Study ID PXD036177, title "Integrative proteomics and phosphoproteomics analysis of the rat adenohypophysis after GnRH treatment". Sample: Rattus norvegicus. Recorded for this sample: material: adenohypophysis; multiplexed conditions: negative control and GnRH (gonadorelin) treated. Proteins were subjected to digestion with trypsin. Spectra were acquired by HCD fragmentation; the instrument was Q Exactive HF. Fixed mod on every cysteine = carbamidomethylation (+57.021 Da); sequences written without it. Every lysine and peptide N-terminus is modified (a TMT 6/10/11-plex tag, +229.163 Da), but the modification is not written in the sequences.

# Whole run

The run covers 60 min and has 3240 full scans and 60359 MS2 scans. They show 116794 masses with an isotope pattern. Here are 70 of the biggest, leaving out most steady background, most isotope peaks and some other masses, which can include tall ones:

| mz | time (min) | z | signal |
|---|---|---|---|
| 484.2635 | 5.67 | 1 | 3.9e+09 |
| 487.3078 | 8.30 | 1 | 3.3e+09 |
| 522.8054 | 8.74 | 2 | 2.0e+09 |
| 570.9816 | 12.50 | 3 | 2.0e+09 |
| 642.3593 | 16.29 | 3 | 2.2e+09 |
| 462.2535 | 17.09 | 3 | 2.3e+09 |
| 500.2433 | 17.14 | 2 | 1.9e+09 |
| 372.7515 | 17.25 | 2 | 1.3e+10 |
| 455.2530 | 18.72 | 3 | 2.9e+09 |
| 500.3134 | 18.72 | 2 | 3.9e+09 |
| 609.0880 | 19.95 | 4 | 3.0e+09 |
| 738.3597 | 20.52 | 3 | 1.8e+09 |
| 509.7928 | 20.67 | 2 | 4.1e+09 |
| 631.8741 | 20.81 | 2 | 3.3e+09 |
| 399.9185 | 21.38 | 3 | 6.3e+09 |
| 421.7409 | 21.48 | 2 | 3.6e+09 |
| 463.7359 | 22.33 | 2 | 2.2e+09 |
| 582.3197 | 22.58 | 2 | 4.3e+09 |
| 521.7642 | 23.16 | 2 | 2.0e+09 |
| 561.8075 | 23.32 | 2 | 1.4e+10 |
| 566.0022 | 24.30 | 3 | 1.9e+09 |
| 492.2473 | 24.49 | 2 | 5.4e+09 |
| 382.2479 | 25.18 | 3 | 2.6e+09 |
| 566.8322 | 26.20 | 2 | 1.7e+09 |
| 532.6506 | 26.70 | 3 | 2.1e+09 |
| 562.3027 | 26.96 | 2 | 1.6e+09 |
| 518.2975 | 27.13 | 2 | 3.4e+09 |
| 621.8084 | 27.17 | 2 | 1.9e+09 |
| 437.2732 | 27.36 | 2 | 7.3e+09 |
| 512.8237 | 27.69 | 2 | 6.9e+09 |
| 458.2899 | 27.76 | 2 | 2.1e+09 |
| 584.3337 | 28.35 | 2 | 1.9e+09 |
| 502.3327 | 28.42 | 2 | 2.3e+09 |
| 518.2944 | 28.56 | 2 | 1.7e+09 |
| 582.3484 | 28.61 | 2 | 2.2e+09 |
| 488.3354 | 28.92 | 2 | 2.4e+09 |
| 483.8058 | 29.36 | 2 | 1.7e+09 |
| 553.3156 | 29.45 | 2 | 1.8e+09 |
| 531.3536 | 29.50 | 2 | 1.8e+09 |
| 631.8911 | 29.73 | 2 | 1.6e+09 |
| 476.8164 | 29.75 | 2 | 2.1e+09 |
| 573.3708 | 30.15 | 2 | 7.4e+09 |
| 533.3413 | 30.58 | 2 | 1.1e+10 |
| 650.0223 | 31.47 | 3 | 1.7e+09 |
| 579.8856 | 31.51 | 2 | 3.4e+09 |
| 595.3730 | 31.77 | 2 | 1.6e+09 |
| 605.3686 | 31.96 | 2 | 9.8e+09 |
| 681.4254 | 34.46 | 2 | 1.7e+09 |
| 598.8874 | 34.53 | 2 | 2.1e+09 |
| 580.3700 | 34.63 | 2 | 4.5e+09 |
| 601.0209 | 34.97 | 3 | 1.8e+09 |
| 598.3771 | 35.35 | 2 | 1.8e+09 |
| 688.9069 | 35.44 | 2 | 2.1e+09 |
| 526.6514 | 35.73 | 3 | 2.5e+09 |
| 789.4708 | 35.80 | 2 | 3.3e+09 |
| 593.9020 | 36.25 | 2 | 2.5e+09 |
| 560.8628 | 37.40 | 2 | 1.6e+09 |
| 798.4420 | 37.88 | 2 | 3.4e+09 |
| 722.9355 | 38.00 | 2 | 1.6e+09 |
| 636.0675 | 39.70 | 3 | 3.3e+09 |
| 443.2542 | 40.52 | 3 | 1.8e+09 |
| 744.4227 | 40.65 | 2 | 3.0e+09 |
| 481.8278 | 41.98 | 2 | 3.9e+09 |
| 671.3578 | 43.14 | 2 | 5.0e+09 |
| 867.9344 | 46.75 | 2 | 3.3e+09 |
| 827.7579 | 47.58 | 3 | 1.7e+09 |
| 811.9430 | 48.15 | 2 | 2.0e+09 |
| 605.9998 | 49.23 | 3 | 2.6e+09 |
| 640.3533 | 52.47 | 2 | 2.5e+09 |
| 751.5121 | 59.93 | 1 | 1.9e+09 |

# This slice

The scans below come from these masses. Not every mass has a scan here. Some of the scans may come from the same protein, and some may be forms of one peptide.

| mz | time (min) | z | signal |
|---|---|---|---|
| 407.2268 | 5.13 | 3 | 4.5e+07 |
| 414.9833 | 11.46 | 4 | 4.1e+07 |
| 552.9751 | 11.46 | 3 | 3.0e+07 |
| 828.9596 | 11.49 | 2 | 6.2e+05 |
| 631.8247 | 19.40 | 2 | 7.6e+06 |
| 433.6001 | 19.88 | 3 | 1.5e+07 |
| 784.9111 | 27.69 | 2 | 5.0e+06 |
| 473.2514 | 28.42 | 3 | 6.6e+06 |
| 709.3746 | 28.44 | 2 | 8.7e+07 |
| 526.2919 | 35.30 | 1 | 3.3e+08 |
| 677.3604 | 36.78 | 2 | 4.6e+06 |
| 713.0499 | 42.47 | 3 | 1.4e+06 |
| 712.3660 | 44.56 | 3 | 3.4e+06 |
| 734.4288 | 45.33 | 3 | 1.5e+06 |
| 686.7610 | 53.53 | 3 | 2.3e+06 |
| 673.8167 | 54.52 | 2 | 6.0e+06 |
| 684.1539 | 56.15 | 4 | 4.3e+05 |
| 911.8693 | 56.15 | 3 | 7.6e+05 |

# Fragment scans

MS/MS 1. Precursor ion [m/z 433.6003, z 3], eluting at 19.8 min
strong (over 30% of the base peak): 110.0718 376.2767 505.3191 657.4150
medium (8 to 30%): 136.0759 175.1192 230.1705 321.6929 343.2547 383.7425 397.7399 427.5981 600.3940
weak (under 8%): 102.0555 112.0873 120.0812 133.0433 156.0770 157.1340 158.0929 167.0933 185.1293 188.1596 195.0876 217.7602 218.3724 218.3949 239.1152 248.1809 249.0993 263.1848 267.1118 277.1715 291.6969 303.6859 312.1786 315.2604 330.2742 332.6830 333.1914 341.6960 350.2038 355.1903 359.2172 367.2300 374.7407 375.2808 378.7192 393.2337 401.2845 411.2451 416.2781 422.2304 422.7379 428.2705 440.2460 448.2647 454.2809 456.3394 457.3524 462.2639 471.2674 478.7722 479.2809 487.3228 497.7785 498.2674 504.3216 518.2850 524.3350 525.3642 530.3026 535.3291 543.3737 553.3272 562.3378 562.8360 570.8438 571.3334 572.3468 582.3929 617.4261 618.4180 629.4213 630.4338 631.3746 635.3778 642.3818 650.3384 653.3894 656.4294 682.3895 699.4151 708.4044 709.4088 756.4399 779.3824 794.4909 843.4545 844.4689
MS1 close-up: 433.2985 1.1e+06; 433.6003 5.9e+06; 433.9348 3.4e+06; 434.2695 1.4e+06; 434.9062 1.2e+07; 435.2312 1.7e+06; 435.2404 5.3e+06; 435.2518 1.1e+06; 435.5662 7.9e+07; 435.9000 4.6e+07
Peptide call: LISGGHEK (99%)
Annotated peaks:
376.2767,y1+
505.3191,y2+
642.3818,y3+
321.6929,y3++
350.2038,y4++
843.4545,y6+
422.2304,y6++
478.7722,y7++
343.2547,b1+
456.3394,b2+
543.3737,b3+
600.3940,b4+
657.4150,b5+
397.7399,b6++
462.2639,b7++
525.3642,b3-H2O+
315.2604,a1+
629.4213,a5+
427.5981,precursor-H2O+++
167.0933,int GH-CO
195.0876,int GH
239.1152,int HE-CO
249.0993,int HE-H2O
267.1118,int HE
102.0555,E immonium
110.0718,H immonium
230.1705,whole tag

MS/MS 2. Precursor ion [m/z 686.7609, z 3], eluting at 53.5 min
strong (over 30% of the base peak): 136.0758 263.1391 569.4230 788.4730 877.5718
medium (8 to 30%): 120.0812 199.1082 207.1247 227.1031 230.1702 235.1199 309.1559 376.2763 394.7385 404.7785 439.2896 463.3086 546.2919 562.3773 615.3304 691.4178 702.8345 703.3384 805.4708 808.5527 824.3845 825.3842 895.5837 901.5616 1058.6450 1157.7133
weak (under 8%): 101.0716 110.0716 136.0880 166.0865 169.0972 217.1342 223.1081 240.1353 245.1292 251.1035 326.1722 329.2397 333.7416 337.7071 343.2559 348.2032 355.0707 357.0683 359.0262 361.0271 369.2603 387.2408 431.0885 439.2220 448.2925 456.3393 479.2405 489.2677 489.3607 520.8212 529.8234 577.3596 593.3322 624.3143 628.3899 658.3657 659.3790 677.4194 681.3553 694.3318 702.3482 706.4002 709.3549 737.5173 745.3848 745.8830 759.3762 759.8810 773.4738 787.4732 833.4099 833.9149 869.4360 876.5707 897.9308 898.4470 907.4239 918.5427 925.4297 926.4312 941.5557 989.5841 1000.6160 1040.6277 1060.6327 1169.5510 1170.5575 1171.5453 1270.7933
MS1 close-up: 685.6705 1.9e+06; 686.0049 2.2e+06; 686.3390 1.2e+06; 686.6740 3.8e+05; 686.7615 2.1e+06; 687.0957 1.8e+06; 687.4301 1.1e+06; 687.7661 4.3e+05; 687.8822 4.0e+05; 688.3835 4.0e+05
Peptide call: LLIPAASYVLPEVSK (99%)
Annotated peaks:
376.2763,y1+
463.3086,y2+
562.3773,y3+
691.4178,y4+
788.4730,y5+
394.7385,y5++
901.5616,y6+
1000.6160,y7+
343.2559,b1+
456.3393,b2+
569.4230,b3+
737.5173,b5+
808.5527,b6+
895.5837,b7+
1058.6450,b8+
1157.7133,b9+
1270.7933,b10+
877.5718,b7-H2O+
1040.6277,b8-H2O+
169.0972,int PA
199.1082,int PE-CO
223.1081,int SY-CO
227.1031,int PE
240.1353,int PAA
251.1035,int SY
263.1391,int YV
326.1722,int PEV
136.0758,Y immonium
230.1702,whole tag

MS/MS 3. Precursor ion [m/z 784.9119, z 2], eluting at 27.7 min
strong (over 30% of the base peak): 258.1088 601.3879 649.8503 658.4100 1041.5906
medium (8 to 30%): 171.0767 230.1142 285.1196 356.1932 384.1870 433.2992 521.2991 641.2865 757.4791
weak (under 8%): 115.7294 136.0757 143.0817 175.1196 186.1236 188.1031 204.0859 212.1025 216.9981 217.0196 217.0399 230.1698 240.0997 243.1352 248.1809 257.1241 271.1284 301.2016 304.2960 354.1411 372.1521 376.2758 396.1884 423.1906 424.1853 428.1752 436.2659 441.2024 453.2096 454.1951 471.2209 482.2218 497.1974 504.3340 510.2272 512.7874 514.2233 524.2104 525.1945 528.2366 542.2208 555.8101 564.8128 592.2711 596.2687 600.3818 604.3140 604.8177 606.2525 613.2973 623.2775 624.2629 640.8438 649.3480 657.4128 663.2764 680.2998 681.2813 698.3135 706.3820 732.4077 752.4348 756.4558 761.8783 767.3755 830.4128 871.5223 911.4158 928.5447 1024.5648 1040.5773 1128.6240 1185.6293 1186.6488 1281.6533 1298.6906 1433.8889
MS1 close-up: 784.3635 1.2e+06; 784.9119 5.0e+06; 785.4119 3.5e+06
Peptide call: not identified

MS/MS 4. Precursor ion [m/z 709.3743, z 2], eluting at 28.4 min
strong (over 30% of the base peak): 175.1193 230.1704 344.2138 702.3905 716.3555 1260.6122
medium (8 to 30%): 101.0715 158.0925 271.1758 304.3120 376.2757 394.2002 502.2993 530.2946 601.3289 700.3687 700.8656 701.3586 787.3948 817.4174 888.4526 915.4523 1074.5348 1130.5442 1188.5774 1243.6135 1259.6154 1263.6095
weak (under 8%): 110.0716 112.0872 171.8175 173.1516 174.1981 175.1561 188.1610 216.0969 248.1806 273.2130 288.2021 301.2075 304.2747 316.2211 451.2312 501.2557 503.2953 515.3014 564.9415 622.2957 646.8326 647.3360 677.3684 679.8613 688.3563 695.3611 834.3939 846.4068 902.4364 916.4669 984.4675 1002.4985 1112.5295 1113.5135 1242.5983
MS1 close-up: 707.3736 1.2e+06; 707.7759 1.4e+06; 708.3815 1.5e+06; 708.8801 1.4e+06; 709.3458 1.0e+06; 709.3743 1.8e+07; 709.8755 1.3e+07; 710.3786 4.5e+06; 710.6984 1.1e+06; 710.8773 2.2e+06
Peptide call: NWADAQSQLR (99%)
Annotated peaks:
175.1193,y1+
288.2021,y2+
503.2953,y4+
702.3905,y6+
817.4174,y7+
888.4526,y8+
1074.5348,y9+
344.2138,b1+
530.2946,b2+
601.3289,b3+
716.3555,b4+
787.3948,b5+
915.4523,b6+
1130.5442,b8+
158.0925,y1-NH3+
271.1758,y2-NH3+
984.4675,b7-H2O+
1112.5295,b8-H2O+
1113.5135,b8-NH3+
316.2211,a1+
502.2993,a2+
700.3687,precursor-H2O++
700.8656,precursor-NH3++
216.0969,int QS
101.0715,Q immonium
112.0872,R-NH3 immonium
230.1704,whole tag

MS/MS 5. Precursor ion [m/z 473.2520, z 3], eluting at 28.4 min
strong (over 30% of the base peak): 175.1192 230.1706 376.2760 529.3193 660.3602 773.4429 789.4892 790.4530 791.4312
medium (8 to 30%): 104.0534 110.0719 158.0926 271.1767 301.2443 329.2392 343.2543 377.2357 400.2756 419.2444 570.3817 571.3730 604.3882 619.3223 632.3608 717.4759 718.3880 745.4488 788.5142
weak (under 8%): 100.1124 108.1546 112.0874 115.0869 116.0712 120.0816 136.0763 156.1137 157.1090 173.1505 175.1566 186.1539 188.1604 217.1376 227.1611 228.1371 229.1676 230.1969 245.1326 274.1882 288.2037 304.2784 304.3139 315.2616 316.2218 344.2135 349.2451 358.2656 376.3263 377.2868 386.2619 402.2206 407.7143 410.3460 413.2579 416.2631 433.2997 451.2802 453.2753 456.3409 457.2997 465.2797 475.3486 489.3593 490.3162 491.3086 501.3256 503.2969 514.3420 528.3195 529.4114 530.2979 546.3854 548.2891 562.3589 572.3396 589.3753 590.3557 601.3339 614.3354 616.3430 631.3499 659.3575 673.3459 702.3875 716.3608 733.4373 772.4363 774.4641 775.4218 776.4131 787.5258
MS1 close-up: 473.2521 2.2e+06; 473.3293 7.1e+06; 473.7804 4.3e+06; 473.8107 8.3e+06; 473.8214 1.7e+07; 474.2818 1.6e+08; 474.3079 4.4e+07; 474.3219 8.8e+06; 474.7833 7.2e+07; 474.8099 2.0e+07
Same neutral mass as scan 4, at another charge and at about the same time. Shared peaks include that scan's b1+, b2+, b3+, b4+, y1+, y2+, y4+ and y6+.
Peptide call: NWADAQSQLR (99%)
Annotated peaks:
175.1192,y1+
288.2037,y2+
416.2631,y3+
503.2969,y4+
631.3499,y5+
702.3875,y6+
344.2135,b1+
530.2979,b2+
601.3339,b3+
716.3608,b4+
157.1090,y1-H2O+
158.0926,y1-NH3+
271.1767,y2-NH3+
614.3354,y5-NH3+
316.2218,a1+
112.0874,R-NH3 immonium
230.1706,whole tag

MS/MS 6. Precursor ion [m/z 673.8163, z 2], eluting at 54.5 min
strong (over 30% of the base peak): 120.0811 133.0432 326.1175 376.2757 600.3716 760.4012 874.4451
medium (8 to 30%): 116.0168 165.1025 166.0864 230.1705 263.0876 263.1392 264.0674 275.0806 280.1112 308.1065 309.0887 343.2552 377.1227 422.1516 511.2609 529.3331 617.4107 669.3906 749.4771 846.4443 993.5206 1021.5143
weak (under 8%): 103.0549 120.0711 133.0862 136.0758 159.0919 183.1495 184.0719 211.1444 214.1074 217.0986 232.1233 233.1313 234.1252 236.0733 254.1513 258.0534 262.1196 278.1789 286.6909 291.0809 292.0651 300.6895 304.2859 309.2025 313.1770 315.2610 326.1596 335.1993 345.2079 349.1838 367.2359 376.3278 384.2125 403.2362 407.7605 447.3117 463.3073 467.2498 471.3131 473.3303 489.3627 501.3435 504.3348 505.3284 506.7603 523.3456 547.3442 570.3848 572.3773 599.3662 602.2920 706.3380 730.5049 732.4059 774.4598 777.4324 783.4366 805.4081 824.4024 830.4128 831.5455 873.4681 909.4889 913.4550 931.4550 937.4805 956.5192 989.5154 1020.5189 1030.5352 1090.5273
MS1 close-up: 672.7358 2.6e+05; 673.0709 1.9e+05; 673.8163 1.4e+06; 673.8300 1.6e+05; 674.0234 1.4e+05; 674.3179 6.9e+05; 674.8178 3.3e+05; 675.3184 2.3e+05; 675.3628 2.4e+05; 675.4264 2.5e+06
Peptide call: LWACNFCF (99%)
Annotated peaks:
166.0864,y1+
326.1175,y2+
343.2552,b1+
529.3331,b2+
600.3716,b3+
760.4012,b4+
874.4451,b5+
1021.5143,b6+
308.1065,y2-H2O+
315.2610,a1+
501.3435,a2+
572.3773,a3+
732.4059,a4+
993.5206,a6+
422.1516,int CNF
120.0811,F immonium
133.0432,C(cam) immonium
159.0919,W immonium
230.1705,whole tag

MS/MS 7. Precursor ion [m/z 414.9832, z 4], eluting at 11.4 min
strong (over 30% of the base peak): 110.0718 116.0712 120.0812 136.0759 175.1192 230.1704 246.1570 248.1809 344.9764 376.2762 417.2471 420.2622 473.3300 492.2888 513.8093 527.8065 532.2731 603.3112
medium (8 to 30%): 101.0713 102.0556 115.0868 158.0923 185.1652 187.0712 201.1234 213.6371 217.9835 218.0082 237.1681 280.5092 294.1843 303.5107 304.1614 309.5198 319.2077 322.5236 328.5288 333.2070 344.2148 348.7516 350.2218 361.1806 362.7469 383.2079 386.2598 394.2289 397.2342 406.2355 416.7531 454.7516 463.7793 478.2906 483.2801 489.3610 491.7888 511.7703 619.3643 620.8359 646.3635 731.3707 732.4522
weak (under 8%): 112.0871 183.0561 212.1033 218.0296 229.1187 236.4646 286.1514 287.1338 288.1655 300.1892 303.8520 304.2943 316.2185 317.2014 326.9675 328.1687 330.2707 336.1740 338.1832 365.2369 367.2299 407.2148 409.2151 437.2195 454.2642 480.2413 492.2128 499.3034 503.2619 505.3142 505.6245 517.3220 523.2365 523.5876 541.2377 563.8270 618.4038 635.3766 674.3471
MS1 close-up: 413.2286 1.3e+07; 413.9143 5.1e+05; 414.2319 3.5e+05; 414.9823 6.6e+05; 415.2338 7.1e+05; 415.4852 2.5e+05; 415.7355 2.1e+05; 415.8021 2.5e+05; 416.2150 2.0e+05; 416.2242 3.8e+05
Peptide call: KHDSGAADLER (98%)
Annotated peaks:
175.1192,y1+
304.1614,y2+
417.2471,y3+
532.2731,y4+
603.3112,y5+
674.3471,y6+
731.3707,y7+
362.7469,b2++
420.2622,b3++
280.5092,b3+++
463.7793,b4++
309.5198,b4+++
492.2888,b5++
328.5288,b5+++
527.8065,b6++
620.8359,b8++
158.0923,y1-NH3+
286.1514,y2-H2O+
287.1338,y2-NH3+
483.2801,b5-H2O++
102.0556,E immonium
110.0718,H immonium
112.0871,R-NH3 immonium
230.1704,whole tag

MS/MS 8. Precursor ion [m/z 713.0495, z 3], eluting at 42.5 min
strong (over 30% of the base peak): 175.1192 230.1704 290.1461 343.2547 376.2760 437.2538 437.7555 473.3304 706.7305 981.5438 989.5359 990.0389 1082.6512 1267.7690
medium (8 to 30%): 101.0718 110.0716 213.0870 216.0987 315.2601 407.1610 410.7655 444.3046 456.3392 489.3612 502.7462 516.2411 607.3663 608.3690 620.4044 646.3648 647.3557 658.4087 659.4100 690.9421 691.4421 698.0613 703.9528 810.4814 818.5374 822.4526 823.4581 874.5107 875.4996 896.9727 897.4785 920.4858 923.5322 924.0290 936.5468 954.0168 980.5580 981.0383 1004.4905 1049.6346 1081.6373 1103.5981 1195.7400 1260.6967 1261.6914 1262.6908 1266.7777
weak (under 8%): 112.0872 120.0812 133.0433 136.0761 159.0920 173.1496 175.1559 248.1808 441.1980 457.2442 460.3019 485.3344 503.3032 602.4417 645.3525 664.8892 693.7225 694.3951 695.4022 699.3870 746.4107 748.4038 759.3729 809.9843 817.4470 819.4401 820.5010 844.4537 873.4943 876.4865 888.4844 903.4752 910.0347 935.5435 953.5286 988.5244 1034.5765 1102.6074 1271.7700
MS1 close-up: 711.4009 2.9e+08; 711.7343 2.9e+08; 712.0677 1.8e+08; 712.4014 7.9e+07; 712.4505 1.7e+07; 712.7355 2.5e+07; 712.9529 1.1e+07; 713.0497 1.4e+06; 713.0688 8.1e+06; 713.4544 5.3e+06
Peptide call: ILCNNCVSQQAFPK (99%)
Annotated peaks:
376.2760,y1+
473.3304,y2+
620.4044,y3+
691.4421,y4+
1034.5765,y7+
647.3557,y9++
343.2547,b1+
456.3392,b2+
844.4537,b5+
1004.4905,b6+
315.2601,a1+
101.0718,Q immonium
120.0812,F immonium
133.0433,C(cam) immonium
230.1704,whole tag

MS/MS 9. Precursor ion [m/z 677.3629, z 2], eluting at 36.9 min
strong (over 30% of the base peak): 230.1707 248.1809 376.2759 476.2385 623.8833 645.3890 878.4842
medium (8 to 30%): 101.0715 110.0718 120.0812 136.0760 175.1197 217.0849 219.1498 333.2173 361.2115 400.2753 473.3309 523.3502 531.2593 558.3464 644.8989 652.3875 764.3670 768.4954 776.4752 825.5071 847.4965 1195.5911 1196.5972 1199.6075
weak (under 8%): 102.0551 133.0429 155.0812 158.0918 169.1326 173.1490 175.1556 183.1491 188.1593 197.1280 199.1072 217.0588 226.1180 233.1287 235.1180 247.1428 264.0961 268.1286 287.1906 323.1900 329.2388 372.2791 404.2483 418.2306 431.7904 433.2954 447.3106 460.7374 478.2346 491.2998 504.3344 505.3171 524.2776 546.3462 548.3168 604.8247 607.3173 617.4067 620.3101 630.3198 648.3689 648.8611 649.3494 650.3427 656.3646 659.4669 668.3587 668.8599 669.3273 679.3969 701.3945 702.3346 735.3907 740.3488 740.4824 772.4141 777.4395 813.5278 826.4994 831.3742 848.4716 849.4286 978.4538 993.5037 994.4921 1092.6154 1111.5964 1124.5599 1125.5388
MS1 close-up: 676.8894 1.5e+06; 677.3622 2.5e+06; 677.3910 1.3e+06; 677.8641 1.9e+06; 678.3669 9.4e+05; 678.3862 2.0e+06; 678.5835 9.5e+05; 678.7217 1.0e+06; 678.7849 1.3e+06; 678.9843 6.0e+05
Peptide call: MDPEEFK (98%)
Annotated peaks:
376.2759,y1+
523.3502,y2+
652.3875,y3+
878.4842,y5+
993.5037,y6+
361.2115,b1+
476.2385,b2+
702.3346,b4+
831.3742,b5+
978.4538,b6+
333.2173,a1+
668.3587,precursor-H2O++
102.0551,E immonium
120.0812,F immonium
230.1707,whole tag
668.8599,precursor-H2O++ M+1

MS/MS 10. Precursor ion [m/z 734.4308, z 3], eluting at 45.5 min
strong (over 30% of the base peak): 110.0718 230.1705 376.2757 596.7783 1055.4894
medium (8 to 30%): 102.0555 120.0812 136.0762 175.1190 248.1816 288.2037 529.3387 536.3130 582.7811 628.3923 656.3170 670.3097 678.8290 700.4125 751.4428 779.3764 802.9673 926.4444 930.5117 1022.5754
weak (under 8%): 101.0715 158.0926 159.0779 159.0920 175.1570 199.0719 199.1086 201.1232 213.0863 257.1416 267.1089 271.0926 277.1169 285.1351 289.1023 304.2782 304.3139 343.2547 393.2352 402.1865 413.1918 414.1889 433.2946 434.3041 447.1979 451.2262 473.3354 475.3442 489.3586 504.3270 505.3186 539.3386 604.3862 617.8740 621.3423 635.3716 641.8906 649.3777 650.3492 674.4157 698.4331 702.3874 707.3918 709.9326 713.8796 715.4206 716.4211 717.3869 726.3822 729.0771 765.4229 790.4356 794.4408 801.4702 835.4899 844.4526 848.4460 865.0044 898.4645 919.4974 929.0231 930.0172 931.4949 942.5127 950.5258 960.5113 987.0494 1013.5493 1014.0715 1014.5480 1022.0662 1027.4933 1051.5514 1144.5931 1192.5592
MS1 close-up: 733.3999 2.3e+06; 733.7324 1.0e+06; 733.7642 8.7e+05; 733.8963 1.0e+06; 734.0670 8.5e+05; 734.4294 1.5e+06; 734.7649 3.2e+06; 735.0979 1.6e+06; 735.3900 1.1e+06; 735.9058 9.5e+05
Peptide call: LLEDKPQIFGEQVAR (99%)
Annotated peaks:
175.1190,y1+
919.4974,y8+
1144.5931,y10+
751.4428,y11++
930.0172,y14++
343.2547,b1+
700.4125,b4+
529.3387,b5++
641.8906,b7++
698.4331,b8++
865.0044,b11++
929.0231,b12++
1014.0715,b14++
158.0926,y1-NH3+
101.0715,Q immonium
102.0555,E immonium
120.0812,F immonium
230.1705,whole tag
930.5117,y14++ M+1

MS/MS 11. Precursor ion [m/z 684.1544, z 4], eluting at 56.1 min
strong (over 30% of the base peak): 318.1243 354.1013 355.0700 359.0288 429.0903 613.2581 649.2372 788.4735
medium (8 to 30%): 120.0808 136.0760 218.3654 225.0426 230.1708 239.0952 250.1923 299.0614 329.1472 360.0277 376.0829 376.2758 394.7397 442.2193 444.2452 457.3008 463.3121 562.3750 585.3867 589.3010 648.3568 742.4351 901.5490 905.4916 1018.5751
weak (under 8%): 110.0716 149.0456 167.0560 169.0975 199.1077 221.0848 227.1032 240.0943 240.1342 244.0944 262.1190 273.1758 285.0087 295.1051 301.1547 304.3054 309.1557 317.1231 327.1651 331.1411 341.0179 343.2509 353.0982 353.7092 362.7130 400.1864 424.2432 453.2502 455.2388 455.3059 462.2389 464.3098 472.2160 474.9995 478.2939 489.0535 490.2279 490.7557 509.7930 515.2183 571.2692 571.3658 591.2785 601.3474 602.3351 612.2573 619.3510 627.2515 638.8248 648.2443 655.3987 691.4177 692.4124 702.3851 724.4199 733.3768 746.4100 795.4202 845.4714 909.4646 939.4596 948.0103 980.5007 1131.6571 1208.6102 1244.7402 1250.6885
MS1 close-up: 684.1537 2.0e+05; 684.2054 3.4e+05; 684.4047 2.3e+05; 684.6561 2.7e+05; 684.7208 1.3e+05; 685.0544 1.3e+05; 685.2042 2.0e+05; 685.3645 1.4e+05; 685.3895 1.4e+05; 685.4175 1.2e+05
Compared with scan 2, the neutral mass is about 675.33 Da heavier. Recurring here: that scan's y1+, y2+, y3+, y4+, y5+, y5++ and y6+. Shifted by that mass: that scan's b1+ to 1018.5751 (b8+ here), b2+ to 1131.6571 (b9+ here), b3+ to 1244.7402 (b10+ here).
Peptide call: AGVPTSYLLIPAASYVLPEVSK (99%)
Annotated peaks:
376.2758,y1+
463.3121,y2+
562.3750,y3+
691.4177,y4+
788.4735,y5+
394.7397,y5++
901.5490,y6+
457.3008,b3+
655.3987,b5+
742.4351,b6+
905.4916,b7+
1018.5751,b8+
1131.6571,b9+
1244.7402,b10+
273.1758,y3-NH3++
724.4199,b6-H2O+
240.1342,int PAA
327.1651,int PAAS
490.2279,int PAASY
589.3010,int PAASYV
136.0760,Y immonium
230.1708,whole tag

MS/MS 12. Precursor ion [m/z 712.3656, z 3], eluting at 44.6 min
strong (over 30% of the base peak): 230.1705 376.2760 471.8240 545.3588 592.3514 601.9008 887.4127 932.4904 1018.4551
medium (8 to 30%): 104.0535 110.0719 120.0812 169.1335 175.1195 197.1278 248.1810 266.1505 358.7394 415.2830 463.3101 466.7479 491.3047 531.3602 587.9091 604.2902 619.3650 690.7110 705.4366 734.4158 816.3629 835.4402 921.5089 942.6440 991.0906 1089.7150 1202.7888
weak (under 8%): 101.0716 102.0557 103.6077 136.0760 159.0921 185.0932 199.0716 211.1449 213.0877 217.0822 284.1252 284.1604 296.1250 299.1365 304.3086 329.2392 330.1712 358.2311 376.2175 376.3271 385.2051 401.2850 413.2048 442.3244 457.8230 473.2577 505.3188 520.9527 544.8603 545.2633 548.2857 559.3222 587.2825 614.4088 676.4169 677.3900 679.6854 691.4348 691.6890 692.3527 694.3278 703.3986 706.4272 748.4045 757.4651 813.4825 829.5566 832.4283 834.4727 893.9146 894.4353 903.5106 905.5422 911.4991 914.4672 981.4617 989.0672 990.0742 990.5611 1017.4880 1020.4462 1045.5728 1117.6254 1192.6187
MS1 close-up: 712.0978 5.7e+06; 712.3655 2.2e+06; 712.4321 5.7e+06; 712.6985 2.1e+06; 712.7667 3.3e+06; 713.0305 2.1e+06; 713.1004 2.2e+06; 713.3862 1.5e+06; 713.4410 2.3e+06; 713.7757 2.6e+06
Peptide call: QDMPN[Deamidated]AMPVSELTDK (95%)
Annotated peaks:
376.2760,y1+
491.3047,y2+
592.3514,y3+
705.4366,y4+
834.4727,y5+
921.5089,y6+
1117.6254,y8+
559.3222,y8++
358.2311,b1+
473.2577,b2+
604.2902,b3+
816.3629,b5+
887.4127,b6+
1018.4551,b7+
903.5106,y6-H2O+
266.1505,int PVS-H2O
284.1252,int PN[Deamidated]A
284.1604,int PVS
413.2048,int PVSE
101.0716,Q immonium
102.0557,E immonium
104.0535,M immonium
230.1705,whole tag

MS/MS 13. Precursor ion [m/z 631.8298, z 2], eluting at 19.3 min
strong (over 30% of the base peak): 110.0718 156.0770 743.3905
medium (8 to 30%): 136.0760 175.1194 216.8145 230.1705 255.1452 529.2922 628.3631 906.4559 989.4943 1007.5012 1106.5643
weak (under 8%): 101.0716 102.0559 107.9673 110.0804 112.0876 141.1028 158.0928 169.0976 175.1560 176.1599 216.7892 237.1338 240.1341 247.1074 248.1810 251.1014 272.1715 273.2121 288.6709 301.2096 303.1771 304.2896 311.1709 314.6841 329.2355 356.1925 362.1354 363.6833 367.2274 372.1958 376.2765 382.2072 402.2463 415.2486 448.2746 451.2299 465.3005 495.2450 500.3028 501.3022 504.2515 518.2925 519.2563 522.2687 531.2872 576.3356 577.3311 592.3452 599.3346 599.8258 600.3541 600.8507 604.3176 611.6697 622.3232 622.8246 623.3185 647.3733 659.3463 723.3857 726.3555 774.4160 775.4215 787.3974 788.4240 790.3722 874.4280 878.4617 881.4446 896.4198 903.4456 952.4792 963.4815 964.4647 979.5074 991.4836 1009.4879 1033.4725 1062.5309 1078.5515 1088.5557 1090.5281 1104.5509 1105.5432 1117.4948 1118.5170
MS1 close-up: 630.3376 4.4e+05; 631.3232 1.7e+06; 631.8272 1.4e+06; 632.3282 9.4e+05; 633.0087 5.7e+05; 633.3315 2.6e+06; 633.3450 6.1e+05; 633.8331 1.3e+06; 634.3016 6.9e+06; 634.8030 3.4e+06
Peptide call: HYEMLANR (90%)
Annotated peaks:
175.1194,y1+
604.3176,y5+
896.4198,y7+
367.2274,b1+
659.3463,b3+
790.3722,b4+
903.4456,b5+
1088.5557,b7+
158.0928,y1-NH3+
622.8246,precursor-H2O++
623.3185,precursor-NH3++
102.0559,E immonium
110.0718,H immonium
112.0876,R-NH3 immonium
136.0760,Y immonium
230.1705,whole tag

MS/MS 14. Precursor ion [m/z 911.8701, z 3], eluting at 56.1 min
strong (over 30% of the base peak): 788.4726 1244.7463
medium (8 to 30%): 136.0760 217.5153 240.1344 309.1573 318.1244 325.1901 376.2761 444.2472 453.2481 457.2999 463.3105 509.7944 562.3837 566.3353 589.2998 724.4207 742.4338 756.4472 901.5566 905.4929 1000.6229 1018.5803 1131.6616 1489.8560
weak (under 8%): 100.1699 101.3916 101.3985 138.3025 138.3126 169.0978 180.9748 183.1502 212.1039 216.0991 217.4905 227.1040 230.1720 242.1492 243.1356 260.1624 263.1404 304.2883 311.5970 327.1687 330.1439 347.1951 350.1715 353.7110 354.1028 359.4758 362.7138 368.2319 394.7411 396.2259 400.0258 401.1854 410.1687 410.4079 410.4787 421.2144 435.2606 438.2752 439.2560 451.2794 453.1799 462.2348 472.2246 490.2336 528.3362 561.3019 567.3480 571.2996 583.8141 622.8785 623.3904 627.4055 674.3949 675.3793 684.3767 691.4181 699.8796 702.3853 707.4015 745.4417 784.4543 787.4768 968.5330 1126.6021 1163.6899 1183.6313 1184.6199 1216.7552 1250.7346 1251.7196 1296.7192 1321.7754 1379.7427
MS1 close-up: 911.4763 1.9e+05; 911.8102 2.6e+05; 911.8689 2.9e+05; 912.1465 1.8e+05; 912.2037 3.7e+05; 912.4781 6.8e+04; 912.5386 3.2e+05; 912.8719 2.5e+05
Same neutral mass as scan 11, at another charge and at about the same time. Shared peaks include that scan's b10+, y1+, y2+, y3+, y4+, y5+, y5++ and y6+.
Peptide call: AGVPTSYLLIPAASYVLPEVSK (99%)
Annotated peaks:
376.2761,y1+
463.3105,y2+
562.3837,y3+
691.4181,y4+
788.4726,y5+
394.7411,y5++
901.5566,y6+
451.2794,y6++
1000.6229,y7+
1163.6899,y8+
1250.7346,y9+
1321.7754,y10+
1489.8560,y12+
745.4417,y12++
457.2999,b3+
742.4338,b6+
905.4929,b7+
1018.5803,b8+
1131.6616,b9+
1244.7463,b10+
674.3949,y4-NH3+
724.4207,b6-H2O+
1216.7552,a10+
169.0978,int PA
227.1040,int PE
240.1344,int PAA
263.1404,int YV
327.1687,int PAAS
350.1715,int SYV
439.2560,int VLPE
490.2336,int PAASY
589.2998,int PAASYV
136.0760,Y immonium
230.1720,whole tag

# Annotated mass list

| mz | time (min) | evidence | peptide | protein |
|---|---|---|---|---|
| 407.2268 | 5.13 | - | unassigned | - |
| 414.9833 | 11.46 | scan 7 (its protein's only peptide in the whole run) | KHDSGAADLER | Hypk (rests on one peptide) |
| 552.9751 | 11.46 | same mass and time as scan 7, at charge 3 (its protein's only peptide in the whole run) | KHDSGAADLER | Hypk (rests on one peptide) |
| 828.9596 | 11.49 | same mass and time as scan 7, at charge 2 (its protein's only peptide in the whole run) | KHDSGAADLER | Hypk (rests on one peptide) |
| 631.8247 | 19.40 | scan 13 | HYEMLANR | Sec23b |
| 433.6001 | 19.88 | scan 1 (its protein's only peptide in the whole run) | LISGGHEK | Wdr43 (rests on one peptide) |
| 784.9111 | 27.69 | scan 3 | unassigned | - |
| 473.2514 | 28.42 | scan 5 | NWADAQSQLR | Sec23b |
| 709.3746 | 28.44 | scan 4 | NWADAQSQLR | Sec23b |
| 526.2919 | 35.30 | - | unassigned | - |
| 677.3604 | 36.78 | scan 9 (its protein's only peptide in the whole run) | MDPEEFK | Dhx58 (rests on one peptide) |
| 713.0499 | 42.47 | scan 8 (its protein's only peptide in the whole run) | ILCNNCVSQQAFPK | Fhl4 (rests on one peptide) |
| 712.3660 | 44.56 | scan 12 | QDMPN[Deamidated]AMPVSELTDK | Arf5 |
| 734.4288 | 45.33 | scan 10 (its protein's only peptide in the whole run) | LLEDKPQIFGEQVAR | Kctd14 (rests on one peptide) |
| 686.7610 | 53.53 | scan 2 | LLIPAASYVLPEVSK | Eif2b4 |
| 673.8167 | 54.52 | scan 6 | LWACNFCF | Sec23b |
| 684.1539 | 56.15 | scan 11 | AGVPTSYLLIPAASYVLPEVSK | Eif2b4 |
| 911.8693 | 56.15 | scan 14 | AGVPTSYLLIPAASYVLPEVSK | Eif2b4 |

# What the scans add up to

- Scans 2, 11 and 14: 2 peptides of Translation initiation factor eIF2B subunit delta (Eif2b4, Q63186). These scans cover residues 380-401 of its 524 residues.
- Scans 4, 5, 6 and 13: 3 peptides of Protein transport protein SEC23 (Sec23b, A0A8I5ZKS5). These scans cover residues 82-89, 332-339 and 504-513 of its 767 residues.